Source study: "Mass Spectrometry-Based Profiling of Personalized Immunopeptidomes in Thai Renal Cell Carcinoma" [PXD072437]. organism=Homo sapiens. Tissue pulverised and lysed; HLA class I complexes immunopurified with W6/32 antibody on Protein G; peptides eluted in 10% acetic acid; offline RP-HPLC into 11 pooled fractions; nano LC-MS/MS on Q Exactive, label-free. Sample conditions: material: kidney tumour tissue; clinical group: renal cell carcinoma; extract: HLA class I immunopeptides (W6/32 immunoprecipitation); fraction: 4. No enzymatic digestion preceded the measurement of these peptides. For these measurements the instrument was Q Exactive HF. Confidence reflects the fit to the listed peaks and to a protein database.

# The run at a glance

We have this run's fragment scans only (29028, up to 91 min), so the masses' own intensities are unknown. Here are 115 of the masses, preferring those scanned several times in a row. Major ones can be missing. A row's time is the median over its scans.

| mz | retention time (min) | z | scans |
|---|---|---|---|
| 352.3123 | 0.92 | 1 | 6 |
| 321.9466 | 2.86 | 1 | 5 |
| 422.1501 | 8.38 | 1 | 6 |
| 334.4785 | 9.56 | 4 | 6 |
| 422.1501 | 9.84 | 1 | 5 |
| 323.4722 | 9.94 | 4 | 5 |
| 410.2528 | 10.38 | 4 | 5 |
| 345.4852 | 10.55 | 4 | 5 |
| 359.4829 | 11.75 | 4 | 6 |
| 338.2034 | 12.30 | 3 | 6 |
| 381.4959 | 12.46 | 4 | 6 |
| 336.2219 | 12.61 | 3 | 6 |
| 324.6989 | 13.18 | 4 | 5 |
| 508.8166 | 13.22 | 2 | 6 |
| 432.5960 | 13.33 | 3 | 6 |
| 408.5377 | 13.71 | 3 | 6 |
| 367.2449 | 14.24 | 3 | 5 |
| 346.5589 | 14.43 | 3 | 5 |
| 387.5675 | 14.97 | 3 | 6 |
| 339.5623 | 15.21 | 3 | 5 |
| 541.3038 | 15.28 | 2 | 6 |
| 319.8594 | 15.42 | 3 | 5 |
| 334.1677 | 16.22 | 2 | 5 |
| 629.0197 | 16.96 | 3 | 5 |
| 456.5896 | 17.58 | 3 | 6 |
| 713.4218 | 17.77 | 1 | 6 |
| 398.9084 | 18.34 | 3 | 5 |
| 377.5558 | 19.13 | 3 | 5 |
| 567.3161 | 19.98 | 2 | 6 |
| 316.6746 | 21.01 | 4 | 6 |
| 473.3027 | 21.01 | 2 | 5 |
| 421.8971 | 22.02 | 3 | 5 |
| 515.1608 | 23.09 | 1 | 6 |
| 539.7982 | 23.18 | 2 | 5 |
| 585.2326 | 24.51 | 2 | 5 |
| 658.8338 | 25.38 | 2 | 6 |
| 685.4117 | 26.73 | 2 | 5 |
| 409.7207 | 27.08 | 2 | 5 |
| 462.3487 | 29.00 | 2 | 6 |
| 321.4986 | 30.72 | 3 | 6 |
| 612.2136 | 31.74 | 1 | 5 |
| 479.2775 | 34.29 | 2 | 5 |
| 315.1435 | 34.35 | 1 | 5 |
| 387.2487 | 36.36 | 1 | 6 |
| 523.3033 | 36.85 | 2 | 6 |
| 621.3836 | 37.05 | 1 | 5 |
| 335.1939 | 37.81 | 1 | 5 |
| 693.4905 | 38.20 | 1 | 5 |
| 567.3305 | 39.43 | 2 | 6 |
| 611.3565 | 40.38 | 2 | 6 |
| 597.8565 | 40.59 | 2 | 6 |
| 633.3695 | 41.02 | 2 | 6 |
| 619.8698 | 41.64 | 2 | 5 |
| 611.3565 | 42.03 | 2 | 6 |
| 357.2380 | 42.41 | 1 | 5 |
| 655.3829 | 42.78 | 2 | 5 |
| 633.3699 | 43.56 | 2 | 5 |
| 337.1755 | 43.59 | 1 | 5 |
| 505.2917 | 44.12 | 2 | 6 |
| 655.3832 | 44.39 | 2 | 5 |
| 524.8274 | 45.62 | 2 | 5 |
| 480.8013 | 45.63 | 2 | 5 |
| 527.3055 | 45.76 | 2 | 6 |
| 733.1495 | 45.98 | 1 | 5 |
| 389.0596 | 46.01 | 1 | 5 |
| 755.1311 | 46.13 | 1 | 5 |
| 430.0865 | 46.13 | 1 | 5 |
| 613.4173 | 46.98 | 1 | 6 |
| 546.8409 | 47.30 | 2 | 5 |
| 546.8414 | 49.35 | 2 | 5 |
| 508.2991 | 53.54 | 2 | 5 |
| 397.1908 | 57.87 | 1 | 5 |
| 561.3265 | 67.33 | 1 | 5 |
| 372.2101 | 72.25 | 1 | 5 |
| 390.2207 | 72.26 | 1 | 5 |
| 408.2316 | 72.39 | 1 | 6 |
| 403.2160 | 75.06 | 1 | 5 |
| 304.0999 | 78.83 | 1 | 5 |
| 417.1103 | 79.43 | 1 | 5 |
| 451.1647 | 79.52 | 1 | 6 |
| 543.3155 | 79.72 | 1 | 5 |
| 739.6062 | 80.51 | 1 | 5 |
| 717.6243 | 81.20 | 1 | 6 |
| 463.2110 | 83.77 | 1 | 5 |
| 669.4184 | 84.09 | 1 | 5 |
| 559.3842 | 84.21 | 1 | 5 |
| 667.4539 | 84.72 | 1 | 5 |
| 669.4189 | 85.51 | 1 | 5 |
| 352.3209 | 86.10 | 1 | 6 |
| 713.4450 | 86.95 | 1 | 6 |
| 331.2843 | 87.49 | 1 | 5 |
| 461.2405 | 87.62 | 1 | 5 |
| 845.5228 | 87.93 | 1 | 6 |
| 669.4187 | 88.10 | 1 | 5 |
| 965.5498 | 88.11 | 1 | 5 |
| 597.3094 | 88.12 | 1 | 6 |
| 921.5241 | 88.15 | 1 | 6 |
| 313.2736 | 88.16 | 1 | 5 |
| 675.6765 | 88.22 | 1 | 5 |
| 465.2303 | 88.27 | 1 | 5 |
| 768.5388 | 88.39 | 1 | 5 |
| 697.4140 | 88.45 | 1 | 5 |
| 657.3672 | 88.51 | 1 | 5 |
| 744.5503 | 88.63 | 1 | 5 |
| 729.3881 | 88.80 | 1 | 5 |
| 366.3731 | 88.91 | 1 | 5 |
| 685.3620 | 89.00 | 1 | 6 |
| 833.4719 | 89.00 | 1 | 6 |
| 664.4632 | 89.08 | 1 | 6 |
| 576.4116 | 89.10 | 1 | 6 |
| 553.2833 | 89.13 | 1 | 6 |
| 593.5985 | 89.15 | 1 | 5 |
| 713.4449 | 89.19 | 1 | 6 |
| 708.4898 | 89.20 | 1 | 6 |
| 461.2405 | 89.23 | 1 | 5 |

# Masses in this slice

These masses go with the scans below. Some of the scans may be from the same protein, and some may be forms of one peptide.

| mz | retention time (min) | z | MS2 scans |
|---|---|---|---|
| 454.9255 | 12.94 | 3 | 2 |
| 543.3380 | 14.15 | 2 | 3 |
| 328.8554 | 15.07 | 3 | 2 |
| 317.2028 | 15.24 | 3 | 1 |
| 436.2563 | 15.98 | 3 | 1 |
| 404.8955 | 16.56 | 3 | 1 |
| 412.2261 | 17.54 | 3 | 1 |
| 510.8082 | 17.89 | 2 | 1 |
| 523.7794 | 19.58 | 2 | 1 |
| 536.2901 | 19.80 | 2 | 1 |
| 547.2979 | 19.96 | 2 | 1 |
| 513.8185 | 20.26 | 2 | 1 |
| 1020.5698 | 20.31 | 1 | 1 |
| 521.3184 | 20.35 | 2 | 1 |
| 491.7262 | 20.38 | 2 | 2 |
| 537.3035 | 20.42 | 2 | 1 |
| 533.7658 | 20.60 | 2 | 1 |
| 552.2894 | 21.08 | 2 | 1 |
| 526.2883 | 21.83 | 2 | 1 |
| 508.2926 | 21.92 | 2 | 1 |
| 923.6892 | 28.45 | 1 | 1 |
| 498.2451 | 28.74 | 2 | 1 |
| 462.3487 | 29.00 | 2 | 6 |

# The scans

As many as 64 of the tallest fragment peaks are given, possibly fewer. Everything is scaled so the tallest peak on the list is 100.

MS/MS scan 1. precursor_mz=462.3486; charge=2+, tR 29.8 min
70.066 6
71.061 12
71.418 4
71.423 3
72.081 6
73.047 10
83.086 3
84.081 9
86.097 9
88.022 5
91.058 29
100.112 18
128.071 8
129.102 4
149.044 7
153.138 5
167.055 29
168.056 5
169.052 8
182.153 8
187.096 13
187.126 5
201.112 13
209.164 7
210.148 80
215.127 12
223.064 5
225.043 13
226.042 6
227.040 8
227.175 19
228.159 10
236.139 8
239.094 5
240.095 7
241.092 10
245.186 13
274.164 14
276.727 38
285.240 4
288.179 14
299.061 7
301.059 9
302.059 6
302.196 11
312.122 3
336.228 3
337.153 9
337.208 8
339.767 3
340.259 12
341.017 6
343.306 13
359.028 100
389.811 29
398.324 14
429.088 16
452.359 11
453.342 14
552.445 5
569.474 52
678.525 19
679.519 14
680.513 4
Best candidate: unassigned

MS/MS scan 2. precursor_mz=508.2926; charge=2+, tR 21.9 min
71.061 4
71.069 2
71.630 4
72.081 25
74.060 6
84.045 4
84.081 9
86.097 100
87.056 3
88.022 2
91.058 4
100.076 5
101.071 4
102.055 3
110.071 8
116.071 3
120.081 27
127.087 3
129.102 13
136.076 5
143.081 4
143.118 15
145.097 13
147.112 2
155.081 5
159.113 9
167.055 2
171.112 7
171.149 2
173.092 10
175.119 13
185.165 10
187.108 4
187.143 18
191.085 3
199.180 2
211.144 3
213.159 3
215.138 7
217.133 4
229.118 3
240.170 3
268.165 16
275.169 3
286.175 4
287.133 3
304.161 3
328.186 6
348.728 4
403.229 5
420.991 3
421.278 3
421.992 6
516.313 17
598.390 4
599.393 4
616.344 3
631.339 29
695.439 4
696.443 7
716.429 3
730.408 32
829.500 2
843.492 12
Best candidate: ATIVDLVER
Estimated confidence: confident
Other contenders: none
Protein: Unconventional myosin-Ig (MYO1G, B0I1T2)
Ions assigned:
71.061 4 ?
71.069 2 ?
71.630 4 ?
72.081 25 immonium V
74.060 6 immonium T
84.045 4 immonium E-H2O
84.081 9 ?
86.097 100 immonium L/I
87.056 3 ?
88.022 2 ?
91.058 4 ?
100.076 5 ?
101.071 4 ?
102.055 3 immonium E
110.071 8 ?
116.071 3 ?
120.081 27 ?
127.087 3 ?
129.102 13 ?
136.076 5 ?
143.081 4 ?
143.118 15 ?
145.097 13 a2
147.112 2 ?
155.081 5 b2-H2O
159.113 9 ?
167.055 2 ?
171.112 7 ?
171.149 2 ?
173.092 10 b2
175.119 13 y1
185.165 10 internal IV-CO
187.108 4 ?
187.143 18 internal TI-CO
191.085 3 ?
199.180 2 ?
211.144 3 ?
213.159 3 internal IV
215.138 7 internal TI
217.133 4 ?
229.118 3 internal DL
240.170 3 ?
268.165 16 b3-H2O
275.169 3 ?
286.175 4 b3
287.133 3 y2-NH3
304.161 3 y2
328.186 6 internal IVD
348.728 4 ?
403.229 5 y3
420.991 3 ?
421.278 3 ?
421.992 6 ?
516.313 17 y4
598.390 4 ?
599.393 4 ?
616.344 3 ?
631.339 29 y5
695.439 4 ?
696.443 7 ?
716.429 3 ?
730.408 32 y6
829.500 2 ?
843.492 12 y7

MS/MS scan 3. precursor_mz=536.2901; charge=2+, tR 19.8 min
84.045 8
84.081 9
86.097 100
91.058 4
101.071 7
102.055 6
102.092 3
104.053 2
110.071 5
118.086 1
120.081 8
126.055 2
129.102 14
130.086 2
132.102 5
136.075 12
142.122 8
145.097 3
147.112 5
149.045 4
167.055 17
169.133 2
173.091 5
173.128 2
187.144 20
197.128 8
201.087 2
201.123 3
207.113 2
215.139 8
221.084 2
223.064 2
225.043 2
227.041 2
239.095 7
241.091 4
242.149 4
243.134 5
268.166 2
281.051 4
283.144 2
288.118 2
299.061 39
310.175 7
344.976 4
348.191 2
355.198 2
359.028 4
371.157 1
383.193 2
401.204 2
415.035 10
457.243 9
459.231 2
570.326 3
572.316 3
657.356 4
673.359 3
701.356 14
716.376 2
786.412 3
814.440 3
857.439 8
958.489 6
Best candidate: ITAESIFYK
Estimated confidence: confident
Other contenders: none
Protein: GATA zinc finger domain-containing protein 1 (GATAD1, Q8WUU5)
Ions assigned:
84.045 8 immonium E-H2O
84.081 9 immonium K-NH3
86.097 100 immonium L/I
91.058 4 ?
101.071 7 ?
102.055 6 immonium E
102.092 3 ?
104.053 2 ?
110.071 5 ?
118.086 1 ?
120.081 8 immonium F
126.055 2 ?
129.102 14 y1-H2O
130.086 2 y1-NH3
132.102 5 ?
136.075 12 immonium Y
142.122 8 ?
145.097 3 internal TA-CO
147.112 5 y1
149.045 4 ?
167.055 17 ?
169.133 2 ?
173.091 5 internal TA
173.128 2 internal SI-CO
187.144 20 a2
197.128 8 b2-H2O
201.087 2 internal AE
201.123 3 internal SI
207.113 2 ?
215.139 8 b2
221.084 2 ?
223.064 2 ?
225.043 2 ?
227.041 2 ?
239.095 7 ?
241.091 4 ?
242.149 4 ?
243.134 5 ?
268.166 2 b3-H2O
281.051 4 ?
283.144 2 ?
288.118 2 internal AES
299.061 39 ?
310.175 7 y2
344.976 4 ?
348.191 2 internal SIF
355.198 2 ?
359.028 4 ?
371.157 1 ?
383.193 2 ?
401.204 2 internal AESI
415.035 10 ?
457.243 9 y3
459.231 2 ?
570.326 3 y4
572.316 3 ?
657.356 4 y5
673.359 3 ?
701.356 14 ?
716.376 2 ?
786.412 3 ?
814.440 3 ?
857.439 8 y7
958.489 6 y8

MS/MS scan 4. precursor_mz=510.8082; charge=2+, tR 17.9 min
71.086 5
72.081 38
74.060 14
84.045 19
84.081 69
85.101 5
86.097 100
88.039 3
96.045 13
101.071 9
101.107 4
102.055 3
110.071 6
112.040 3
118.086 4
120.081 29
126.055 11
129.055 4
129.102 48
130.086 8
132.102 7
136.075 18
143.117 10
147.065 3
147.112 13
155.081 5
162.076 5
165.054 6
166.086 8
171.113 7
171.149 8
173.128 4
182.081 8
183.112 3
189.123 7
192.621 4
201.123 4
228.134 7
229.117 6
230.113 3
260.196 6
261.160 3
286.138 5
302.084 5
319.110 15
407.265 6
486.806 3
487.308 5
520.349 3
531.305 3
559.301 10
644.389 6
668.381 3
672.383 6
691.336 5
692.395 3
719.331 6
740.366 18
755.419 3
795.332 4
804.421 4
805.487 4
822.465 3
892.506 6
Best candidate: KSIGDIFLK
Estimated confidence: confident
Other contenders: none
Protein: Protein ECT2 (ECT2, Q9H8V3)
Ions assigned:
71.086 5 ?
72.081 38 ?
74.060 14 ?
84.045 19 ?
84.081 69 immonium K-NH3
85.101 5 ?
86.097 100 immonium L/I
88.039 3 immonium D
96.045 13 ?
101.071 9 ?
101.107 4 a1
102.055 3 ?
110.071 6 ?
112.040 3 ?
118.086 4 ?
120.081 29 immonium F
126.055 11 ?
129.055 4 ?
129.102 48 y1-H2O
130.086 8 y1-NH3
132.102 7 ?
136.075 18 ?
143.117 10 ?
147.065 3 ?
147.112 13 y1
155.081 5 ?
162.076 5 ?
165.054 6 ?
166.086 8 ?
171.113 7 ?
171.149 8 ?
173.128 4 ?
182.081 8 ?
183.112 3 ?
189.123 7 ?
192.621 4 ?
201.123 4 ?
228.134 7 ?
229.117 6 ?
230.113 3 ?
260.196 6 y2
261.160 3 ?
286.138 5 internal IGD
302.084 5 ?
319.110 15 ?
407.265 6 y3
486.806 3 ?
487.308 5 ?
520.349 3 y4
531.305 3 ?
559.301 10 ?
644.389 6 ?
668.381 3 ?
672.383 6 ?
691.336 5 ?
692.395 3 y6
719.331 6 ?
740.366 18 ?
755.419 3 ?
795.332 4 ?
804.421 4 ?
805.487 4 y7
822.465 3 ?
892.506 6 y8

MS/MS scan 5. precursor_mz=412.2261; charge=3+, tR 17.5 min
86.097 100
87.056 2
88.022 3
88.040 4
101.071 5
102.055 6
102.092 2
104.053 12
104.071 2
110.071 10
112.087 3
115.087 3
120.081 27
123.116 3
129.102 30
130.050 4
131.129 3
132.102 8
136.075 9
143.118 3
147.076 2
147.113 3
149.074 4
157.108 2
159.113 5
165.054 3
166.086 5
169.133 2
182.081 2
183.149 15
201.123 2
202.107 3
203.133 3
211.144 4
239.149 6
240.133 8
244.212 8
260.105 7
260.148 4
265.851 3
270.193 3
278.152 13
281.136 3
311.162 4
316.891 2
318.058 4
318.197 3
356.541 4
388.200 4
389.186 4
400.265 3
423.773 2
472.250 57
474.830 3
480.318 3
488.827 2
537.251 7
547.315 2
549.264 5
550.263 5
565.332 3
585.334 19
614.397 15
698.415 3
Best candidate: RVTDIIMQKM
Estimated confidence: probable
Other contenders: none
Protein: Kinesin-like protein KIF21A (KIF21A, Q7Z4S6)
Ions assigned:
86.097 100 immonium L/I
87.056 2 ?
88.022 3 ?
88.040 4 immonium D
101.071 5 immonium Q
102.055 6 ?
102.092 2 ?
104.053 12 immonium M
104.071 2 ?
110.071 10 ?
112.087 3 immonium R-NH3
115.087 3 ?
120.081 27 b2-NH3^2
123.116 3 ?
129.102 30 ?
130.050 4 ?
131.129 3 ?
132.102 8 ?
136.075 9 ?
143.118 3 ?
147.076 2 ?
147.113 3 ?
149.074 4 ?
157.108 2 ?
159.113 5 ?
165.054 3 ?
166.086 5 ?
169.133 2 ?
182.081 2 ?
183.149 15 ?
201.123 2 internal VT
202.107 3 ?
203.133 3 ?
211.144 4 ?
239.149 6 b2-NH3
240.133 8 ?
244.212 8 ?
260.105 7 internal MQ
260.148 4 ?
265.851 3 ?
270.193 3 ?
278.152 13 y2
281.136 3 ?
311.162 4 ?
316.891 2 ?
318.058 4 ?
318.197 3 ?
356.541 4 ?
388.200 4 y3-H2O
389.186 4 y3-NH3
400.265 3 ?
423.773 2 ?
472.250 57 b4
474.830 3 ?
480.318 3 ?
488.827 2 ?
537.251 7 y4
547.315 2 ?
549.264 5 ?
550.263 5 ?
565.332 3 ?
585.334 19 b5
614.397 15 ?
698.415 3 b6

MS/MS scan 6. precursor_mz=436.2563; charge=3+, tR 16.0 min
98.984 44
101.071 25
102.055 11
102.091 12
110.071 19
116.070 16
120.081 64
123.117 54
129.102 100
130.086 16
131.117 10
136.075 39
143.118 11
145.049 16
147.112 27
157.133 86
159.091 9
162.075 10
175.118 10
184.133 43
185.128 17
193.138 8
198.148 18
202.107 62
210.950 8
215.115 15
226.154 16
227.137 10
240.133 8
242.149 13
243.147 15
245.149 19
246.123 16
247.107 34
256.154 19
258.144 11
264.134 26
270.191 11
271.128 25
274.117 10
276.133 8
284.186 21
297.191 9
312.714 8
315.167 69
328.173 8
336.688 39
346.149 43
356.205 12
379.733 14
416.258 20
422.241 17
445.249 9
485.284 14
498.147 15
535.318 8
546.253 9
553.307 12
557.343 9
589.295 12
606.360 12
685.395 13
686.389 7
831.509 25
Best candidate: ALQYPKAIFQK
Estimated confidence: confident
Other contenders: none
Protein: Serine/threonine-protein kinase SMG1 (SMG1, Q96Q15)
Ions assigned:
98.984 44 ?
101.071 25 immonium Q
102.055 11 ?
102.091 12 ?
110.071 19 ?
116.070 16 ?
120.081 64 immonium F
123.117 54 ?
129.102 100 y1-H2O
130.086 16 y1-NH3
131.117 10 ?
136.075 39 immonium Y
143.118 11 ?
145.049 16 ?
147.112 27 y1
157.133 86 a2
159.091 9 ?
162.075 10 ?
175.118 10 ?
184.133 43 ?
185.128 17 b2
193.138 8 ?
198.148 18 ?
202.107 62 ?
210.950 8 ?
215.115 15 ?
226.154 16 ?
227.137 10 ?
240.133 8 ?
242.149 13 ?
243.147 15 ?
245.149 19 ?
246.123 16 ?
247.107 34 ?
256.154 19 ?
258.144 11 y2-NH3
264.134 26 ?
270.191 11 ?
271.128 25 ?
274.117 10 ?
276.133 8 ?
284.186 21 ?
297.191 9 internal PKA
312.714 8 ?
315.167 69 ?
328.173 8 ?
336.688 39 ?
346.149 43 ?
356.205 12 ?
379.733 14 ?
416.258 20 y7^2
422.241 17 y3
445.249 9 ?
485.284 14 ?
498.147 15 ?
535.318 8 y4
546.253 9 ?
553.307 12 y9-NH3^2
557.343 9 internal PKAIF
589.295 12 ?
606.360 12 y5
685.395 13 ?
686.389 7 ?
831.509 25 y7

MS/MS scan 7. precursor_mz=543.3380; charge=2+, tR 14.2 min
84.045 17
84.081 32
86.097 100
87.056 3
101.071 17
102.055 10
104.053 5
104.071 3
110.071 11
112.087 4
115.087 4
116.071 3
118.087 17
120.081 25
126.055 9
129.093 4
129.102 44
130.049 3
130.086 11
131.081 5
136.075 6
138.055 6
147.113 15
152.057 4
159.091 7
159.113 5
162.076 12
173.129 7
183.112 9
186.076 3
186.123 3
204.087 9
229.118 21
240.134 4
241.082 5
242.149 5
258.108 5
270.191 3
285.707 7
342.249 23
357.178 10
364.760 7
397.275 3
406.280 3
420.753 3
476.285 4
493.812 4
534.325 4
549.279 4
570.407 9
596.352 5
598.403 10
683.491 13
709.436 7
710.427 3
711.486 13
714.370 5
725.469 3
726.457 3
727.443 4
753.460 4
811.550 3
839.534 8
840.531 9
Best candidate: RLKSIIQEV
Estimated confidence: probable
Other contenders: none
Protein: Protein disulfide-isomerase TMX3 (TMX3, Q96JJ7)
Ions assigned:
84.045 17 immonium E-H2O
84.081 32 immonium K-NH3
86.097 100 immonium L/I
87.056 3 ?
101.071 17 immonium Q
102.055 10 immonium E
104.053 5 ?
104.071 3 ?
110.071 11 ?
112.087 4 immonium R-NH3
115.087 4 ?
116.071 3 ?
118.087 17 y1
120.081 25 ?
126.055 9 ?
129.093 4 ?
129.102 44 ?
130.049 3 ?
130.086 11 ?
131.081 5 ?
136.075 6 ?
138.055 6 ?
147.113 15 ?
152.057 4 ?
159.091 7 ?
159.113 5 ?
162.076 12 ?
173.129 7 ?
183.112 9 ?
186.076 3 ?
186.123 3 ?
204.087 9 ?
229.118 21 y2-H2O
240.134 4 ?
241.082 5 ?
242.149 5 ?
258.108 5 ?
270.191 3 b2
285.707 7 ?
342.249 23 ?
357.178 10 y3-H2O
364.760 7 ?
397.275 3 ?
406.280 3 ?
420.753 3 ?
476.285 4 b8-NH3^2
493.812 4 ?
534.325 4 parent-H2O^2
549.279 4 ?
570.407 9 a5
596.352 5 ?
598.403 10 b5
683.491 13 a6
709.436 7 ?
710.427 3 ?
711.486 13 b6
714.370 5 ?
725.469 3 ?
726.457 3 ?
727.443 4 ?
753.460 4 ?
811.550 3 a7
839.534 8 b7
840.531 9 ?

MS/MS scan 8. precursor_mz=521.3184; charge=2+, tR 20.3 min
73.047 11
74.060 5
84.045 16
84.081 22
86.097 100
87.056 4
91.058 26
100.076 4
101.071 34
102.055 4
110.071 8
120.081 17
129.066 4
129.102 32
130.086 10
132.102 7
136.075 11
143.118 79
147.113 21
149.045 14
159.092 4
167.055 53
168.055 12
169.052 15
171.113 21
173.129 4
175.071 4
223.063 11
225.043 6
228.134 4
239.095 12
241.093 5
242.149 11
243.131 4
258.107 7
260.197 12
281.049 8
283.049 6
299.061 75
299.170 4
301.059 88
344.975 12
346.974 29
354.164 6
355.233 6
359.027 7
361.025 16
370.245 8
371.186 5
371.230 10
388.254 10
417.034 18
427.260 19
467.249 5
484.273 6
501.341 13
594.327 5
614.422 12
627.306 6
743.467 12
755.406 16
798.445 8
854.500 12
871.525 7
Best candidate: AVQELLQLK
Estimated confidence: confident
Other contenders: none
Protein: Bifunctional glutamate/proline--tRNA ligase (EPRS1, P07814)
Ions assigned:
73.047 11 ?
74.060 5 ?
84.045 16 immonium E-H2O
84.081 22 immonium K-NH3
86.097 100 immonium L/I
87.056 4 ?
91.058 26 ?
100.076 4 ?
101.071 34 immonium Q
102.055 4 immonium E
110.071 8 ?
120.081 17 ?
129.066 4 ?
129.102 32 y1-H2O
130.086 10 y1-NH3
132.102 7 ?
136.075 11 ?
143.118 79 a2
147.113 21 y1
149.045 14 ?
159.092 4 ?
167.055 53 ?
168.055 12 ?
169.052 15 ?
171.113 21 b2
173.129 4 ?
175.071 4 ?
223.063 11 ?
225.043 6 ?
228.134 4 ?
239.095 12 ?
241.093 5 ?
242.149 11 ?
243.131 4 ?
258.107 7 ?
260.197 12 y2
281.049 8 ?
283.049 6 ?
299.061 75 ?
299.170 4 b3
301.059 88 ?
344.975 12 ?
346.974 29 ?
354.164 6 ?
355.233 6 internal LLQ
359.027 7 ?
361.025 16 ?
370.245 8 y3-H2O
371.186 5 ?
371.230 10 y3-NH3
388.254 10 y3
417.034 18 ?
427.260 19 y7-H2O^2
467.249 5 ?
484.273 6 internal QELL
501.341 13 y4
594.327 5 ?
614.422 12 y5
627.306 6 ?
743.467 12 y6
755.406 16 ?
798.445 8 ?
854.500 12 y7-NH3
871.525 7 y7

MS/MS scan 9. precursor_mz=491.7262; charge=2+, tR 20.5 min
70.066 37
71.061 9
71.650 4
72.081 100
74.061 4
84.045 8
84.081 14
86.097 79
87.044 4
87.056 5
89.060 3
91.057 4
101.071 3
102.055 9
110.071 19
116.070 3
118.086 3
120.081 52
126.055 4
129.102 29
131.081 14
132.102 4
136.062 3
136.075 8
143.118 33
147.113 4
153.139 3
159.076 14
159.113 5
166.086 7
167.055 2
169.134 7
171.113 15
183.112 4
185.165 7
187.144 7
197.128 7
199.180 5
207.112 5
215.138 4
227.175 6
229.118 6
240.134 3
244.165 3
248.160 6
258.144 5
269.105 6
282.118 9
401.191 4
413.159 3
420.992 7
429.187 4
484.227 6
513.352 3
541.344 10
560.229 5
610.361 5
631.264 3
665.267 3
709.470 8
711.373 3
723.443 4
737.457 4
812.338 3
Best candidate: VAFGSHMSF
Estimated confidence: probable
Other contenders: none
Protein: TIR domain-containing adapter molecule 1 (TICAM1, Q8IUC6)
Ions assigned:
70.066 37 ?
71.061 9 ?
71.650 4 ?
72.081 100 immonium V
74.061 4 ?
84.045 8 ?
84.081 14 ?
86.097 79 ?
87.044 4 ?
87.056 5 ?
89.060 3 ?
91.057 4 ?
101.071 3 ?
102.055 9 ?
110.071 19 immonium H
116.070 3 ?
118.086 3 ?
120.081 52 immonium F
126.055 4 ?
129.102 29 ?
131.081 14 ?
132.102 4 ?
136.062 3 ?
136.075 8 ?
143.118 33 a2
147.113 4 ?
153.139 3 ?
159.076 14 ?
159.113 5 ?
166.086 7 y1
167.055 2 ?
169.134 7 ?
171.113 15 b2
183.112 4 ?
185.165 7 ?
187.144 7 ?
197.128 7 ?
199.180 5 ?
207.112 5 ?
215.138 4 ?
227.175 6 ?
229.118 6 ?
240.134 3 ?
244.165 3 ?
248.160 6 ?
258.144 5 ?
269.105 6 ?
282.118 9 internal GSH
401.191 4 ?
413.159 3 internal GSHM
420.992 7 ?
429.187 4 internal FGSH
484.227 6 ?
513.352 3 ?
541.344 10 ?
560.229 5 ?
610.361 5 ?
631.264 3 ?
665.267 3 y6
709.470 8 ?
711.373 3 ?
723.443 4 ?
737.457 4 ?
812.338 3 y7

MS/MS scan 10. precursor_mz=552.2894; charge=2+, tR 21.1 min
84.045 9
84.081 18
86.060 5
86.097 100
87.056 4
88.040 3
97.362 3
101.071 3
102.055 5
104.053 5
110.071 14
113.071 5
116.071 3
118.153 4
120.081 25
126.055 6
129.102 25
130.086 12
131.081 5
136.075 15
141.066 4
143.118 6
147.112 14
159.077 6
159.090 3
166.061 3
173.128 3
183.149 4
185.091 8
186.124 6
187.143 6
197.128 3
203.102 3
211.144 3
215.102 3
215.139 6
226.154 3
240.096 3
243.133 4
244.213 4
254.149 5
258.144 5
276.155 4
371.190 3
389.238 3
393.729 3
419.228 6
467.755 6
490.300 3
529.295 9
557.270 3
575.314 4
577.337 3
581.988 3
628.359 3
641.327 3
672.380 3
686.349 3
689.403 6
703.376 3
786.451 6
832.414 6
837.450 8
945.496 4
Best candidate: GTLEQWIEK
Estimated confidence: confident
Other contenders: none
Protein: Interferon-induced, double-stranded RNA-activated protein kinase (EIF2AK2, P19525)
Ions assigned:
84.045 9 immonium E-H2O
84.081 18 immonium K-NH3
86.060 5 ?
86.097 100 immonium L/I
87.056 4 ?
88.040 3 ?
97.362 3 ?
101.071 3 immonium Q
102.055 5 immonium E
104.053 5 ?
110.071 14 ?
113.071 5 ?
116.071 3 ?
118.153 4 ?
120.081 25 ?
126.055 6 ?
129.102 25 y1-H2O
130.086 12 y1-NH3
131.081 5 a2
136.075 15 ?
141.066 4 b2-H2O
143.118 6 ?
147.112 14 y1
159.077 6 b2
159.090 3 immonium W
166.061 3 ?
173.128 3 ?
183.149 4 ?
185.091 8 ?
186.124 6 ?
187.143 6 ?
197.128 3 ?
203.102 3 ?
211.144 3 ?
215.102 3 ?
215.139 6 ?
226.154 3 ?
240.096 3 ?
243.133 4 ?
244.213 4 ?
254.149 5 b3-H2O
258.144 5 y2-H2O
276.155 4 y2
371.190 3 internal LEQ
389.238 3 y3
393.729 3 ?
419.228 6 ?
467.755 6 ?
490.300 3 ?
529.295 9 ?
557.270 3 internal LEQW
575.314 4 y4
577.337 3 ?
581.988 3 ?
628.359 3 ?
641.327 3 ?
672.380 3 ?
686.349 3 y5-NH3
689.403 6 ?
703.376 3 y5
786.451 6 ?
832.414 6 y6
837.450 8 ?
945.496 4 y7

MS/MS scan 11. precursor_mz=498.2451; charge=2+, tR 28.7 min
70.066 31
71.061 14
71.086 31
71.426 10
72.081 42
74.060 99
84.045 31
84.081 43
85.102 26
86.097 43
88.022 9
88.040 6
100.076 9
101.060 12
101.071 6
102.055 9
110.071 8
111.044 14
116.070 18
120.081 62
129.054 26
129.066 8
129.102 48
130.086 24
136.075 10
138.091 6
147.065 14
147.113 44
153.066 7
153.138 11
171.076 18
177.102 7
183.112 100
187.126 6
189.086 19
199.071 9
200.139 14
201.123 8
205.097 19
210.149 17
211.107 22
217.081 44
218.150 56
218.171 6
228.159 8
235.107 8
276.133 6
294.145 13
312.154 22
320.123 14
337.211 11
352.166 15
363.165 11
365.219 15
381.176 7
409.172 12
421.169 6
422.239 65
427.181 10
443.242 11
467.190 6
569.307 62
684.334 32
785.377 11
Best candidate: (pyro)-QVTDFGFAK
Estimated confidence: confident
Other contenders: none
Protein: cAMP-dependent protein kinase catalytic subunit alpha (PRKACA, P17612) (or a close relative)
Ions assigned:
70.066 31 ?
71.061 14 ?
71.086 31 ?
71.426 10 ?
72.081 42 immonium V
74.060 99 immonium T
84.045 31 a1
84.081 43 immonium K-NH3
85.102 26 ?
86.097 43 ?
88.022 9 ?
88.040 6 immonium D
100.076 9 ?
101.060 12 ?
101.071 6 immonium Q
102.055 9 ?
110.071 8 ?
111.044 14 ?
116.070 18 ?
120.081 62 immonium F
129.054 26 ?
129.066 8 ?
129.102 48 y1-H2O
130.086 24 y1-NH3
136.075 10 ?
138.091 6 ?
147.065 14 ?
147.113 44 y1
153.066 7 ?
153.138 11 ?
171.076 18 ?
177.102 7 internal FG-CO
183.112 100 a2
187.126 6 ?
189.086 19 internal TD-CO
199.071 9 internal TD-H2O
200.139 14 y2-H2O
201.123 8 y2-NH3
205.097 19 internal FG
210.149 17 ?
211.107 22 b2
217.081 44 internal TD
218.150 56 y2
218.171 6 ?
228.159 8 ?
235.107 8 ?
276.133 6 internal GFA
294.145 13 b3-H2O
312.154 22 b3
320.123 14 internal DFG
337.211 11 ?
352.166 15 internal FGF
363.165 11 ?
365.219 15 y3
381.176 7 ?
409.172 12 b4-H2O
421.169 6 internal TDFG
422.239 65 y4
427.181 10 b4
443.242 11 ?
467.190 6 internal DFGF
569.307 62 y5
684.334 32 y6
785.377 11 y7

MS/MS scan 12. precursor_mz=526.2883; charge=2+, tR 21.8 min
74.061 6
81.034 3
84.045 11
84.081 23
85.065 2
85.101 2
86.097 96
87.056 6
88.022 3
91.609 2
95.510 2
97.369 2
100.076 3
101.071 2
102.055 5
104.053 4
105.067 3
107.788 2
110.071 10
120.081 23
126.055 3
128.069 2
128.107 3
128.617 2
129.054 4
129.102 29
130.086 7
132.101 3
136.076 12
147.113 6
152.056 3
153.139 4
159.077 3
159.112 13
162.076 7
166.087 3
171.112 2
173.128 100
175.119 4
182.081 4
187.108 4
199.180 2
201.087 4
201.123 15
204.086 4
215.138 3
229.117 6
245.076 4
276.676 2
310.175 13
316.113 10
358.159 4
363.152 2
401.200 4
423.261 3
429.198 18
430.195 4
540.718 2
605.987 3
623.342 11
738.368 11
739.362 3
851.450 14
Best candidate: SILDEAIYK
Estimated confidence: confident
Other contenders: none
Protein: Dynein regulatory complex protein 10 (IQCD, Q96DY2)
Ions assigned:
74.061 6 ?
81.034 3 ?
84.045 11 immonium E-H2O
84.081 23 immonium K-NH3
85.065 2 ?
85.101 2 ?
86.097 96 immonium L/I
87.056 6 ?
88.022 3 ?
91.609 2 ?
95.510 2 ?
97.369 2 ?
100.076 3 ?
101.071 2 ?
102.055 5 immonium E
104.053 4 ?
105.067 3 ?
107.788 2 ?
110.071 10 ?
120.081 23 ?
126.055 3 ?
128.069 2 ?
128.107 3 ?
128.617 2 ?
129.054 4 ?
129.102 29 y1-H2O
130.086 7 y1-NH3
132.101 3 ?
136.076 12 immonium Y
147.113 6 y1
152.056 3 ?
153.139 4 ?
159.077 3 ?
159.112 13 ?
162.076 7 ?
166.087 3 ?
171.112 2 ?
173.128 100 a2
175.119 4 ?
182.081 4 ?
187.108 4 ?
199.180 2 ?
201.087 4 internal EA
201.123 15 b2
204.086 4 ?
215.138 3 ?
229.117 6 internal LD
245.076 4 internal DE
276.676 2 ?
310.175 13 y2
316.113 10 internal DEA
358.159 4 internal LDE
363.152 2 ?
401.200 4 ?
423.261 3 y3
429.198 18 internal LDEA
430.195 4 ?
540.718 2 ?
605.987 3 ?
623.342 11 y5
738.368 11 y6
739.362 3 ?
851.450 14 y7

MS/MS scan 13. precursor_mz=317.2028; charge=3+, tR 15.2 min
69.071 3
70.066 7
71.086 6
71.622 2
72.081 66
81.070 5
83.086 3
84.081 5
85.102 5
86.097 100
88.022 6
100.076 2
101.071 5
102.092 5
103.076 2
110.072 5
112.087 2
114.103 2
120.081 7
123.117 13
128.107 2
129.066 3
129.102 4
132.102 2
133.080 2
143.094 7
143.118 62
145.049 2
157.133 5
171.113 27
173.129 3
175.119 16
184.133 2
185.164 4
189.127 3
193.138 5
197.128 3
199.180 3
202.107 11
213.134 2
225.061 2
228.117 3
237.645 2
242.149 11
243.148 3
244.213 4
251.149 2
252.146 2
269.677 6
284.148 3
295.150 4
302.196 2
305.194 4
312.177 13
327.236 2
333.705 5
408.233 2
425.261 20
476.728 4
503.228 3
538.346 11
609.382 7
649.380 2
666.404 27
Best candidate: GLLGARLLH
Estimated confidence: possible
Other contenders: GLLGALRLH, unlikely
Protein: Beta-1,3-N-acetylglucosaminyltransferase radical fringe (RFNG, Q9Y644), if the peptide is right
Ions assigned (first sequence):
69.071 3 ?
70.066 7 ?
71.086 6 ?
71.622 2 ?
72.081 66 ?
81.070 5 ?
83.086 3 ?
84.081 5 ?
85.102 5 ?
86.097 100 immonium L/I
88.022 6 ?
100.076 2 ?
101.071 5 internal GA-CO
102.092 5 ?
103.076 2 ?
110.072 5 immonium H
112.087 2 immonium R-NH3
114.103 2 ?
120.081 7 ?
123.117 13 ?
128.107 2 ?
129.066 3 internal GA
129.102 4 ?
132.102 2 ?
133.080 2 ?
143.094 7 ?
143.118 62 a2
145.049 2 ?
157.133 5 ?
171.113 27 b2
173.129 3 ?
175.119 16 ?
184.133 2 ?
185.164 4 ?
189.127 3 ?
193.138 5 ?
197.128 3 ?
199.180 3 ?
202.107 11 ?
213.134 2 ?
225.061 2 ?
228.117 3 ?
237.645 2 ?
242.149 11 internal LGA
243.148 3 ?
244.213 4 ?
251.149 2 y2-H2O
252.146 2 ?
269.677 6 y4^2
284.148 3 ?
295.150 4 ?
302.196 2 ?
305.194 4 y5^2
312.177 13 ?
327.236 2 ?
333.705 5 y6^2
408.233 2 ?
425.261 20 ?
476.728 4 ?
503.228 3 ?
538.346 11 y4
609.382 7 y5
649.380 2 y6-NH3
666.404 27 y6

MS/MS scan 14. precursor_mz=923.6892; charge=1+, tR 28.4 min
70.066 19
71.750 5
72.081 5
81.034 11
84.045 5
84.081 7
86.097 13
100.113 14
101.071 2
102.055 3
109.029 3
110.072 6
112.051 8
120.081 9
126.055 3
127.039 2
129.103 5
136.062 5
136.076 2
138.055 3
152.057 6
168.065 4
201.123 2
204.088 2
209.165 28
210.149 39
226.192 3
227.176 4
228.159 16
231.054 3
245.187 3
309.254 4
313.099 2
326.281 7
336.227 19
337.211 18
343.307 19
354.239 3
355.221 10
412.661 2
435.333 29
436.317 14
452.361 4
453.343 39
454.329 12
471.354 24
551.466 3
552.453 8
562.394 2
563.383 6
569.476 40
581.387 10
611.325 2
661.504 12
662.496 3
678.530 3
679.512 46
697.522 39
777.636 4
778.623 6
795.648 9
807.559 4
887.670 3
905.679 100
Best candidate: unidentified

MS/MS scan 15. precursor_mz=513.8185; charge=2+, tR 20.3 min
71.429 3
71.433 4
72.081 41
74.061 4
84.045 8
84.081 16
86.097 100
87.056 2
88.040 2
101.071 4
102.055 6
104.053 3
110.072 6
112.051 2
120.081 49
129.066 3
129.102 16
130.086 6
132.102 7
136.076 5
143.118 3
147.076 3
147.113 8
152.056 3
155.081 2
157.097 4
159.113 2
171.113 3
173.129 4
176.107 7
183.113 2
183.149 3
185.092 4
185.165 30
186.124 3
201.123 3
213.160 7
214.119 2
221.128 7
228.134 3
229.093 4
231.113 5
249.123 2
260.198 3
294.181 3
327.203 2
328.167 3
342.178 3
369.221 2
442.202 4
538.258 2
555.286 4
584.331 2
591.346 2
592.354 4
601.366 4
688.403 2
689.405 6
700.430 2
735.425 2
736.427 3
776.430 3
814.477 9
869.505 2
Best candidate: VINVNNILK
Estimated confidence: probable
Other contenders: none
Protein: Nuclear pore complex protein Nup133 (NUP133, Q8WUM0)
Ions assigned:
71.429 3 ?
71.433 4 ?
72.081 41 immonium V
74.061 4 ?
84.045 8 ?
84.081 16 immonium K-NH3
86.097 100 immonium L/I
87.056 2 immonium N
88.040 2 ?
101.071 4 ?
102.055 6 ?
104.053 3 ?
110.072 6 ?
112.051 2 ?
120.081 49 ?
129.066 3 ?
129.102 16 y1-H2O
130.086 6 y1-NH3
132.102 7 ?
136.076 5 ?
143.118 3 ?
147.076 3 ?
147.113 8 y1
152.056 3 ?
155.081 2 ?
157.097 4 ?
159.113 2 ?
171.113 3 ?
173.129 4 ?
176.107 7 ?
183.113 2 ?
183.149 3 ?
185.092 4 ?
185.165 30 a2
186.124 3 internal NV-CO
201.123 3 ?
213.160 7 b2
214.119 2 internal NV
221.128 7 ?
228.134 3 internal IN
229.093 4 internal NN
231.113 5 ?
249.123 2 ?
260.198 3 y2
294.181 3 ?
327.203 2 b3
328.167 3 ?
342.178 3 internal NNI
369.221 2 ?
442.202 4 internal NVNN
538.258 2 ?
555.286 4 ?
584.331 2 y5-NH3
591.346 2 ?
592.354 4 ?
601.366 4 y5
688.403 2 ?
689.405 6 ?
700.430 2 y6
735.425 2 ?
736.427 3 ?
776.430 3 ?
814.477 9 y7
869.505 2 ?

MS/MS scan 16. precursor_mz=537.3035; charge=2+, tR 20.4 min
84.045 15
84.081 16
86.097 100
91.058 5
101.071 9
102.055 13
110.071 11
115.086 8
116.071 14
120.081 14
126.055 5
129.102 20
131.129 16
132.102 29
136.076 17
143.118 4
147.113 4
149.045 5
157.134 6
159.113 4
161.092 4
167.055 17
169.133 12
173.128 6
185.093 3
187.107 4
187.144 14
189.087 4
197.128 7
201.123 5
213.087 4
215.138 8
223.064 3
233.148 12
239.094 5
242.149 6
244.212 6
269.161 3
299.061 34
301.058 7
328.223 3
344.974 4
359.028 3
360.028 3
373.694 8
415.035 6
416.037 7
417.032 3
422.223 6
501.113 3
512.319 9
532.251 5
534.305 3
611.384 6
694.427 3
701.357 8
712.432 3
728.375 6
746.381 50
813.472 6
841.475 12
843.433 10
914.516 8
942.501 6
Best candidate: TIRYPDPVI
Estimated confidence: probable
Other contenders: none
Protein: Small ribosomal subunit protein eS4, Y isoform 1 (RPS4Y1, P22090)
Ions assigned:
84.045 15 ?
84.081 16 ?
86.097 100 immonium L/I
91.058 5 ?
101.071 9 ?
102.055 13 ?
110.071 11 ?
115.086 8 ?
116.071 14 ?
120.081 14 ?
126.055 5 ?
129.102 20 ?
131.129 16 ?
132.102 29 y1
136.076 17 immonium Y
143.118 4 ?
147.113 4 ?
149.045 5 ?
157.134 6 ?
159.113 4 ?
161.092 4 ?
167.055 17 ?
169.133 12 ?
173.128 6 ?
185.093 3 internal PD-CO
187.107 4 ?
187.144 14 a2
189.087 4 ?
197.128 7 b2-H2O
201.123 5 ?
213.087 4 internal PD
215.138 8 b2
223.064 3 ?
233.148 12 ?
239.094 5 ?
242.149 6 ?
244.212 6 ?
269.161 3 ?
299.061 34 ?
301.058 7 ?
328.223 3 y3
344.974 4 ?
359.028 3 ?
360.028 3 ?
373.694 8 b6^2
415.035 6 ?
416.037 7 ?
417.032 3 ?
422.223 6 b7^2
501.113 3 ?
512.319 9 ?
532.251 5 internal RYPD
534.305 3 b4
611.384 6 ?
694.427 3 ?
701.357 8 ?
712.432 3 ?
728.375 6 b6-H2O
746.381 50 b6
813.472 6 ?
841.475 12 ?
843.433 10 b7
914.516 8 ?
942.501 6 b8

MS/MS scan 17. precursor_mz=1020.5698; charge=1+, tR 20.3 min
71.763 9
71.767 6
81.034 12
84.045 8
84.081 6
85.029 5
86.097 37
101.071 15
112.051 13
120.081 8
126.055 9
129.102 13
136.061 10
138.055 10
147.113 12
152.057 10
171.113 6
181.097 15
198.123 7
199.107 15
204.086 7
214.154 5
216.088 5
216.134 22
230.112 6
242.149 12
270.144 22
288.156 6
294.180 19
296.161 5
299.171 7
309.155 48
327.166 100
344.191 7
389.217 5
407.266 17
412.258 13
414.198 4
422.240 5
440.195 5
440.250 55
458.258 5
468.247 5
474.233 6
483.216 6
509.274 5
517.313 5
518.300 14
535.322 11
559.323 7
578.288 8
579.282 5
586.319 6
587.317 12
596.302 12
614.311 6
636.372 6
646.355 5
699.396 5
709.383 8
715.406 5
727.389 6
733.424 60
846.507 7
Best candidate: SSLPTQLFK
Estimated confidence: confident
Other contenders: none
Protein: Insulin-like growth factor 1 (IGF1, P05019)
Ions assigned:
71.763 9 ?
71.767 6 ?
81.034 12 ?
84.045 8 immonium Q-NH3
84.081 6 immonium K-NH3
85.029 5 ?
86.097 37 immonium L/I
101.071 15 immonium Q
112.051 13 ?
120.081 8 immonium F
126.055 9 ?
129.102 13 y1-H2O
136.061 10 ?
138.055 10 ?
147.113 12 y1
152.057 10 ?
171.113 6 ?
181.097 15 ?
198.123 7 ?
199.107 15 ?
204.086 7 ?
214.154 5 ?
216.088 5 ?
216.134 22 ?
230.112 6 ?
242.149 12 ?
270.144 22 ?
288.156 6 b3
294.180 19 y2
296.161 5 ?
299.171 7 ?
309.155 48 internal PTQ-H2O
327.166 100 internal PTQ
344.191 7 ?
389.217 5 internal QLF
407.266 17 y3
412.258 13 ?
414.198 4 ?
422.240 5 ?
440.195 5 ?
440.250 55 internal LPTQ
458.258 5 ?
468.247 5 b5-H2O
474.233 6 ?
483.216 6 ?
509.274 5 ?
517.313 5 y4-H2O
518.300 14 y4-NH3
535.322 11 y4
559.323 7 ?
578.288 8 ?
579.282 5 ?
586.319 6 a6
587.317 12 internal PTQLF
596.302 12 b6-H2O
614.311 6 b6
636.372 6 y5
646.355 5 ?
699.396 5 ?
709.383 8 b7-H2O
715.406 5 y6-H2O
727.389 6 b7
733.424 60 y6
846.507 7 y7

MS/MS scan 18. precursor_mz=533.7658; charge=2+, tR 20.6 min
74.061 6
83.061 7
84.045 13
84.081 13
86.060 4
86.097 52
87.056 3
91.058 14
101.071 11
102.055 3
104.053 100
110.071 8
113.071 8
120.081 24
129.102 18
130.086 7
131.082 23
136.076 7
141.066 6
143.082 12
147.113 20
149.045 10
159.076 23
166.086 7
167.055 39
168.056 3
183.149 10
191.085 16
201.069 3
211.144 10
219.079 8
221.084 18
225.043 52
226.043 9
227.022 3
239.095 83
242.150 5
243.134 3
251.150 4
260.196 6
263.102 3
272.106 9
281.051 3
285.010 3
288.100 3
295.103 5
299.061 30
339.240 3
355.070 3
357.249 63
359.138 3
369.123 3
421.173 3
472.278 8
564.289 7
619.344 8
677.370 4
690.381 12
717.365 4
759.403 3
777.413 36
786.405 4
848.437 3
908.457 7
Best candidate: ASMSAFDPLK
Estimated confidence: confident
Other contenders: none
Protein: Protein TFG (TFG, Q92734)
Ions assigned:
74.061 6 ?
83.061 7 ?
84.045 13 ?
84.081 13 immonium K-NH3
86.060 4 ?
86.097 52 immonium L/I
87.056 3 ?
91.058 14 ?
101.071 11 ?
102.055 3 ?
104.053 100 immonium M
110.071 8 ?
113.071 8 ?
120.081 24 immonium F
129.102 18 y1-H2O
130.086 7 y1-NH3
131.082 23 a2
136.076 7 ?
141.066 6 b2-H2O
143.082 12 ?
147.113 20 y1
149.045 10 ?
159.076 23 b2
166.086 7 ?
167.055 39 ?
168.056 3 ?
183.149 10 internal PL-CO
191.085 16 internal SM-CO
201.069 3 internal SM-H2O
211.144 10 internal PL
219.079 8 internal SM
221.084 18 ?
225.043 52 ?
226.043 9 ?
227.022 3 ?
239.095 83 ?
242.150 5 ?
243.134 3 ?
251.150 4 ?
260.196 6 y2
263.102 3 internal FD
272.106 9 b3-H2O
281.051 3 ?
285.010 3 ?
288.100 3 ?
295.103 5 ?
299.061 30 ?
339.240 3 y3-H2O
355.070 3 ?
357.249 63 y3
359.138 3 b4-H2O
369.123 3 ?
421.173 3 internal SAFD
472.278 8 y4
564.289 7 ?
619.344 8 y5
677.370 4 ?
690.381 12 y6
717.365 4 ?
759.403 3 y7-H2O
777.413 36 y7
786.405 4 ?
848.437 3 ?
908.457 7 y8

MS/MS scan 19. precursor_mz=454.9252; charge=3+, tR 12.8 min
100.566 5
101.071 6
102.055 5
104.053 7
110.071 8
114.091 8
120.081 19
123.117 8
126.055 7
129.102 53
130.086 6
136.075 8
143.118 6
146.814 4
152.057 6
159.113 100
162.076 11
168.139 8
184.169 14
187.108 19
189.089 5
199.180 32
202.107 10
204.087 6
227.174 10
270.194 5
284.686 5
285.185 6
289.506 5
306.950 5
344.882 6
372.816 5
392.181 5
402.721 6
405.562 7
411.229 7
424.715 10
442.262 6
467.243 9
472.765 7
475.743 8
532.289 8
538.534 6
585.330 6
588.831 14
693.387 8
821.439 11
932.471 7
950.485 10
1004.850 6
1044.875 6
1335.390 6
Best candidate: SVLLEQMMRKK
Estimated confidence: confident
Other contenders: none
Protein: Regulator of nonsense transcripts 2 (UPF2, Q9HAU5)
Ions assigned:
100.566 5 ?
101.071 6 immonium Q
102.055 5 immonium E
104.053 7 immonium M
110.071 8 ?
114.091 8 ?
120.081 19 ?
123.117 8 ?
126.055 7 ?
129.102 53 y1-H2O
130.086 6 y1-NH3
136.075 8 ?
143.118 6 ?
146.814 4 ?
152.057 6 ?
159.113 100 a2
162.076 11 ?
168.139 8 ?
184.169 14 ?
187.108 19 b2
189.089 5 ?
199.180 32 ?
202.107 10 ?
204.087 6 ?
227.174 10 ?
270.194 5 ?
284.686 5 ?
285.185 6 ?
289.506 5 ?
306.950 5 ?
344.882 6 ?
372.816 5 ?
392.181 5 ?
402.721 6 y6-NH3^2
405.562 7 ?
411.229 7 y6^2
424.715 10 ?
442.262 6 ?
467.243 9 y7-NH3^2
472.765 7 ?
475.743 8 y7^2
532.289 8 y8^2
538.534 6 ?
585.330 6 ?
588.831 14 y9^2
693.387 8 y5
821.439 11 y6
932.471 7 ?
950.485 10 y7
1004.850 6 ?
1044.875 6 ?
1335.390 6 ?

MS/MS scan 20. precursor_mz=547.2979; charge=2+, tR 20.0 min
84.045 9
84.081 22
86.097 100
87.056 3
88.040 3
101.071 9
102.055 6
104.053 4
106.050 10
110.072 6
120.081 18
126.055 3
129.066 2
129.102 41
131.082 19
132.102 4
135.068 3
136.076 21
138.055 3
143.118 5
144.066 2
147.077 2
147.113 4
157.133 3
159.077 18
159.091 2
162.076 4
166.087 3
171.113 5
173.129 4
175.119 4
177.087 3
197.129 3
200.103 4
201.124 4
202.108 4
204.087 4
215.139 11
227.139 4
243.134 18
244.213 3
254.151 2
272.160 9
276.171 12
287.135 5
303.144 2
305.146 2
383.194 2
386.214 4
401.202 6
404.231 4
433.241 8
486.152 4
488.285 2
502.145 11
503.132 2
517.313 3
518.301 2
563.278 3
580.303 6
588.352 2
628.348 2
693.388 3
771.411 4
Best candidate: SALEIFKQAS
Estimated confidence: confident
Other contenders: none
Protein: Transforming growth factor-beta-induced protein ig-h3 (TGFBI, Q15582)
Ions assigned:
84.045 9 immonium E-H2O
84.081 22 immonium K-NH3
86.097 100 immonium L/I
87.056 3 ?
88.040 3 y1-H2O
101.071 9 immonium Q
102.055 6 immonium E
104.053 4 ?
106.050 10 y1
110.072 6 ?
120.081 18 immonium F
126.055 3 ?
129.066 2 ?
129.102 41 ?
131.082 19 a2
132.102 4 ?
135.068 3 ?
136.076 21 ?
138.055 3 ?
143.118 5 ?
144.066 2 ?
147.077 2 ?
147.113 4 ?
157.133 3 ?
159.077 18 b2
159.091 2 ?
162.076 4 ?
166.087 3 ?
171.113 5 ?
173.129 4 ?
175.119 4 ?
177.087 3 y2
197.129 3 ?
200.103 4 internal QA
201.124 4 ?
202.108 4 ?
204.087 4 ?
215.139 11 internal LE-CO
227.139 4 ?
243.134 18 internal LE
244.213 3 ?
254.151 2 b3-H2O
272.160 9 b3
276.171 12 internal FK
287.135 5 y3-H2O
303.144 2 ?
305.146 2 y3
383.194 2 b4-H2O
386.214 4 ?
401.202 6 b4
404.231 4 internal FKQ
433.241 8 y4
486.152 4 ?
488.285 2 ?
502.145 11 ?
503.132 2 ?
517.313 3 internal IFKQ
518.301 2 internal EIFK
563.278 3 y5-NH3
580.303 6 y5
588.352 2 ?
628.348 2 ?
693.388 3 y6
771.411 4 ?

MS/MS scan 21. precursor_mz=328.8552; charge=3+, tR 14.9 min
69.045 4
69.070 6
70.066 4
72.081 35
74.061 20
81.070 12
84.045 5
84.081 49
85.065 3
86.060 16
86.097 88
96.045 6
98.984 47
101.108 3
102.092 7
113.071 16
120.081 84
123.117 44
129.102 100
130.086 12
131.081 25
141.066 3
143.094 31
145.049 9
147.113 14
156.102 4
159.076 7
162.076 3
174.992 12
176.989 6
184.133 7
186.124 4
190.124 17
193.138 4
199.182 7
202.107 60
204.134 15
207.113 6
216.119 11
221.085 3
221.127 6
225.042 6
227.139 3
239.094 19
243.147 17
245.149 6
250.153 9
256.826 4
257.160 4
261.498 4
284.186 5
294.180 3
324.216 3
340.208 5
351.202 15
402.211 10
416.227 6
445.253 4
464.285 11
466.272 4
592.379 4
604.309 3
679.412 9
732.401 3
Best candidate: GTFSKLFGK
Estimated confidence: confident
Other contenders: none
Protein: Uncharacterized protein C6orf132 (C6orf132, Q5T0Z8)
Ions assigned:
69.045 4 ?
69.070 6 ?
70.066 4 ?
72.081 35 ?
74.061 20 y1^2
81.070 12 ?
84.045 5 ?
84.081 49 immonium K-NH3
85.065 3 ?
86.060 16 ?
86.097 88 immonium L/I
96.045 6 ?
98.984 47 ?
101.108 3 immonium K
102.092 7 ?
113.071 16 ?
120.081 84 immonium F
123.117 44 ?
129.102 100 y1-H2O
130.086 12 y1-NH3
131.081 25 a2
141.066 3 b2-H2O
143.094 31 ?
145.049 9 ?
147.113 14 y1
156.102 4 ?
159.076 7 b2
162.076 3 ?
174.992 12 ?
176.989 6 ?
184.133 7 ?
186.124 4 y2-H2O
190.124 17 ?
193.138 4 ?
199.182 7 ?
202.107 60 ?
204.134 15 y2
207.113 6 ?
216.119 11 ?
221.085 3 ?
221.127 6 ?
225.042 6 ?
227.139 3 ?
239.094 19 ?
243.147 17 ?
245.149 6 ?
250.153 9 ?
256.826 4 ?
257.160 4 ?
261.498 4 ?
284.186 5 ?
294.180 3 ?
324.216 3 ?
340.208 5 y6^2
351.202 15 y3
402.211 10 ?
416.227 6 ?
445.253 4 ?
464.285 11 y4
466.272 4 ?
592.379 4 y5
604.309 3 ?
679.412 9 y6
732.401 3 ?

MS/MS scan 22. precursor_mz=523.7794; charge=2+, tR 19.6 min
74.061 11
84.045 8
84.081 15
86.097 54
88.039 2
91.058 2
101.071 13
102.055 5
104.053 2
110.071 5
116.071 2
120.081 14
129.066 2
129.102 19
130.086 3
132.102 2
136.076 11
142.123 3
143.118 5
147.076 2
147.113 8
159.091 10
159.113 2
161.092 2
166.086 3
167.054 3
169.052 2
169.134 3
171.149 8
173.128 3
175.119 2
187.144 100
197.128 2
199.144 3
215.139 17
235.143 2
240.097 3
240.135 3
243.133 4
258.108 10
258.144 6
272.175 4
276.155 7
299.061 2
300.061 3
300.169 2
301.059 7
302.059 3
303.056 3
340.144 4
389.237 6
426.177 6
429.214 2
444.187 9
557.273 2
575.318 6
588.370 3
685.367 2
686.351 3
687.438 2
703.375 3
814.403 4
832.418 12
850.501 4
Compared with scan 10, the neutral mass is about 57.02 Da lighter. Shared peaks include scan 10's y1, y2, y3, y4, y5 and y6.
Best candidate: TLEQWIEK
Estimated confidence: confident
Other contenders: none
Protein: Interferon-induced, double-stranded RNA-activated protein kinase (EIF2AK2, P19525)
Ions assigned:
74.061 11 a1
84.045 8 immonium E-H2O
84.081 15 immonium K-NH3
86.097 54 immonium L/I
88.039 2 ?
91.058 2 ?
101.071 13 immonium Q
102.055 5 immonium E
104.053 2 ?
110.071 5 ?
116.071 2 ?
120.081 14 ?
129.066 2 ?
129.102 19 y1-H2O
130.086 3 y1-NH3
132.102 2 ?
136.076 11 ?
142.123 3 ?
143.118 5 ?
147.076 2 ?
147.113 8 y1
159.091 10 immonium W
159.113 2 ?
161.092 2 ?
166.086 3 ?
167.054 3 ?
169.052 2 ?
169.134 3 ?
171.149 8 ?
173.128 3 ?
175.119 2 ?
187.144 100 a2
197.128 2 b2-H2O
199.144 3 ?
215.139 17 b2
235.143 2 ?
240.097 3 internal EQ-H2O
240.135 3 ?
243.133 4 internal LE
258.108 10 internal EQ
258.144 6 y2-H2O
272.175 4 internal WI-CO
276.155 7 y2
299.061 2 ?
300.061 3 ?
300.169 2 internal WI
301.059 7 ?
302.059 3 ?
303.056 3 ?
340.144 4 ?
389.237 6 y3
426.177 6 internal EQW-H2O
429.214 2 internal WIE
444.187 9 internal EQW
557.273 2 internal LEQW
575.318 6 y4
588.370 3 ?
685.367 2 y5-H2O
686.351 3 y5-NH3
687.438 2 ?
703.375 3 y5
814.403 4 y6-H2O
832.418 12 y6
850.501 4 ?

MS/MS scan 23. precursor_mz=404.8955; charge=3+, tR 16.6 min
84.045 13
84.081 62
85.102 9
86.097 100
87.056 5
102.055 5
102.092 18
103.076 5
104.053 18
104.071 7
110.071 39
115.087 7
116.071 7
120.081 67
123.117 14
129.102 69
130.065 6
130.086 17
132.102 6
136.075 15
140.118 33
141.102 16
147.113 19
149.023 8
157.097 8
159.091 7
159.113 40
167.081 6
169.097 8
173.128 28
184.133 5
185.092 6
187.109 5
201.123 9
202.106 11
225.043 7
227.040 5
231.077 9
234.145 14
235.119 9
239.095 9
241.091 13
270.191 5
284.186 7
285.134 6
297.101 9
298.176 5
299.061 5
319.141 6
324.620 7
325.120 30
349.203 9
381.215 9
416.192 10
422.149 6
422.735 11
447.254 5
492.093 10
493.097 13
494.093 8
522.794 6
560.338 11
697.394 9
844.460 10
Best candidate: APSIFHLNVSK
Estimated confidence: confident
Other contenders: none
Protein: StAR-related lipid transfer protein 8 (STARD8, Q92502)
Ions assigned:
84.045 13 ?
84.081 62 immonium K-NH3
85.102 9 ?
86.097 100 immonium L/I
87.056 5 immonium N
102.055 5 ?
102.092 18 ?
103.076 5 ?
104.053 18 ?
104.071 7 ?
110.071 39 immonium H
115.087 7 ?
116.071 7 ?
120.081 67 immonium F
123.117 14 ?
129.102 69 y1-H2O
130.065 6 ?
130.086 17 y1-NH3
132.102 6 ?
136.075 15 ?
140.118 33 ?
141.102 16 a2
147.113 19 y1
149.023 8 ?
157.097 8 ?
159.091 7 ?
159.113 40 ?
167.081 6 ?
169.097 8 b2
173.128 28 ?
184.133 5 ?
185.092 6 ?
187.109 5 ?
201.123 9 ?
202.106 11 ?
225.043 7 ?
227.040 5 ?
231.077 9 ?
234.145 14 y2
235.119 9 ?
239.095 9 ?
241.091 13 ?
270.191 5 ?
284.186 7 ?
285.134 6 ?
297.101 9 ?
298.176 5 internal PSI
299.061 5 ?
319.141 6 ?
324.620 7 ?
325.120 30 ?
349.203 9 y6^2
381.215 9 y10^3
416.192 10 ?
422.149 6 ?
422.735 11 y7^2
447.254 5 y4
492.093 10 ?
493.097 13 ?
494.093 8 ?
522.794 6 y9^2
560.338 11 y5
697.394 9 y6
844.460 10 y7

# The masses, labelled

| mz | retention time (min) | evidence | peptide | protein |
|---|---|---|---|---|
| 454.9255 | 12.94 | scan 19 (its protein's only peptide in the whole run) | SVLLEQMMRKK | UPF2 (rests on one peptide) |
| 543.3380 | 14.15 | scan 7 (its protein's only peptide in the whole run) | RLKSIIQEV | TMX3 (rests on one peptide) |
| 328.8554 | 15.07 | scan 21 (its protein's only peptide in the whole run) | GTFSKLFGK | C6orf132 (rests on one peptide) |
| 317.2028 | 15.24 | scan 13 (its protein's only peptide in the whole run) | GLLGARLLH (uncertain) | RFNG, if the peptide is right (rests on one peptide) |
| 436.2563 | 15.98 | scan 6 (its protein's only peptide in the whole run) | ALQYPKAIFQK | SMG1 (rests on one peptide) |
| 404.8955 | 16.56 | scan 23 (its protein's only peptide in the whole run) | APSIFHLNVSK | STARD8 (rests on one peptide) |
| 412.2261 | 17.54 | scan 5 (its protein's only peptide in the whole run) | RVTDIIMQKM | KIF21A (rests on one peptide) |
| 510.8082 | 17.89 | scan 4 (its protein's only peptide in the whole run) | KSIGDIFLK | ECT2 (rests on one peptide) |
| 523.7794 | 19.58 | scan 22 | TLEQWIEK | EIF2AK2 |
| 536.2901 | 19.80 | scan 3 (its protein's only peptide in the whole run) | ITAESIFYK | GATAD1 (rests on one peptide) |
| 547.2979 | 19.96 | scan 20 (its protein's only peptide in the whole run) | SALEIFKQAS | TGFBI (rests on one peptide) |
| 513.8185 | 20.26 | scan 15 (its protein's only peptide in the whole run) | VINVNNILK | NUP133 (rests on one peptide) |
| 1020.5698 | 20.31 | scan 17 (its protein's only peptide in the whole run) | SSLPTQLFK | IGF1 (rests on one peptide) |
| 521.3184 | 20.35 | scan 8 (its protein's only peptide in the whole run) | AVQELLQLK | EPRS1 (rests on one peptide) |
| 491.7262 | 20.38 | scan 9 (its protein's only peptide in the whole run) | VAFGSHMSF | TICAM1 (rests on one peptide) |
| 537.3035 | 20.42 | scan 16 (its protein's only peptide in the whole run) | TIRYPDPVI | RPS4Y1 (rests on one peptide) |
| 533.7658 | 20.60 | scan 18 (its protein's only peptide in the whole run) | ASMSAFDPLK | TFG (rests on one peptide) |
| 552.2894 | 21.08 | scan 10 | GTLEQWIEK | EIF2AK2 |
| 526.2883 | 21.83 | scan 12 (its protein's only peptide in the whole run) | SILDEAIYK | IQCD (rests on one peptide) |
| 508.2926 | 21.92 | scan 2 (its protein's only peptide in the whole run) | ATIVDLVER | MYO1G (rests on one peptide) |
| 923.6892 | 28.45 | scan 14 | no label | - |
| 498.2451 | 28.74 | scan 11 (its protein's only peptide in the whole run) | (pyro)-QVTDFGFAK | PRKACA (or a close relative) (rests on one peptide) |
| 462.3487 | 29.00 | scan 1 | no label | - |

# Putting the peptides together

- Scans 10 and 22: 2 peptides of Interferon-induced, double-stranded RNA-activated protein kinase (EIF2AK2, P19525). These scans cover residues 372-380 of its 551 residues.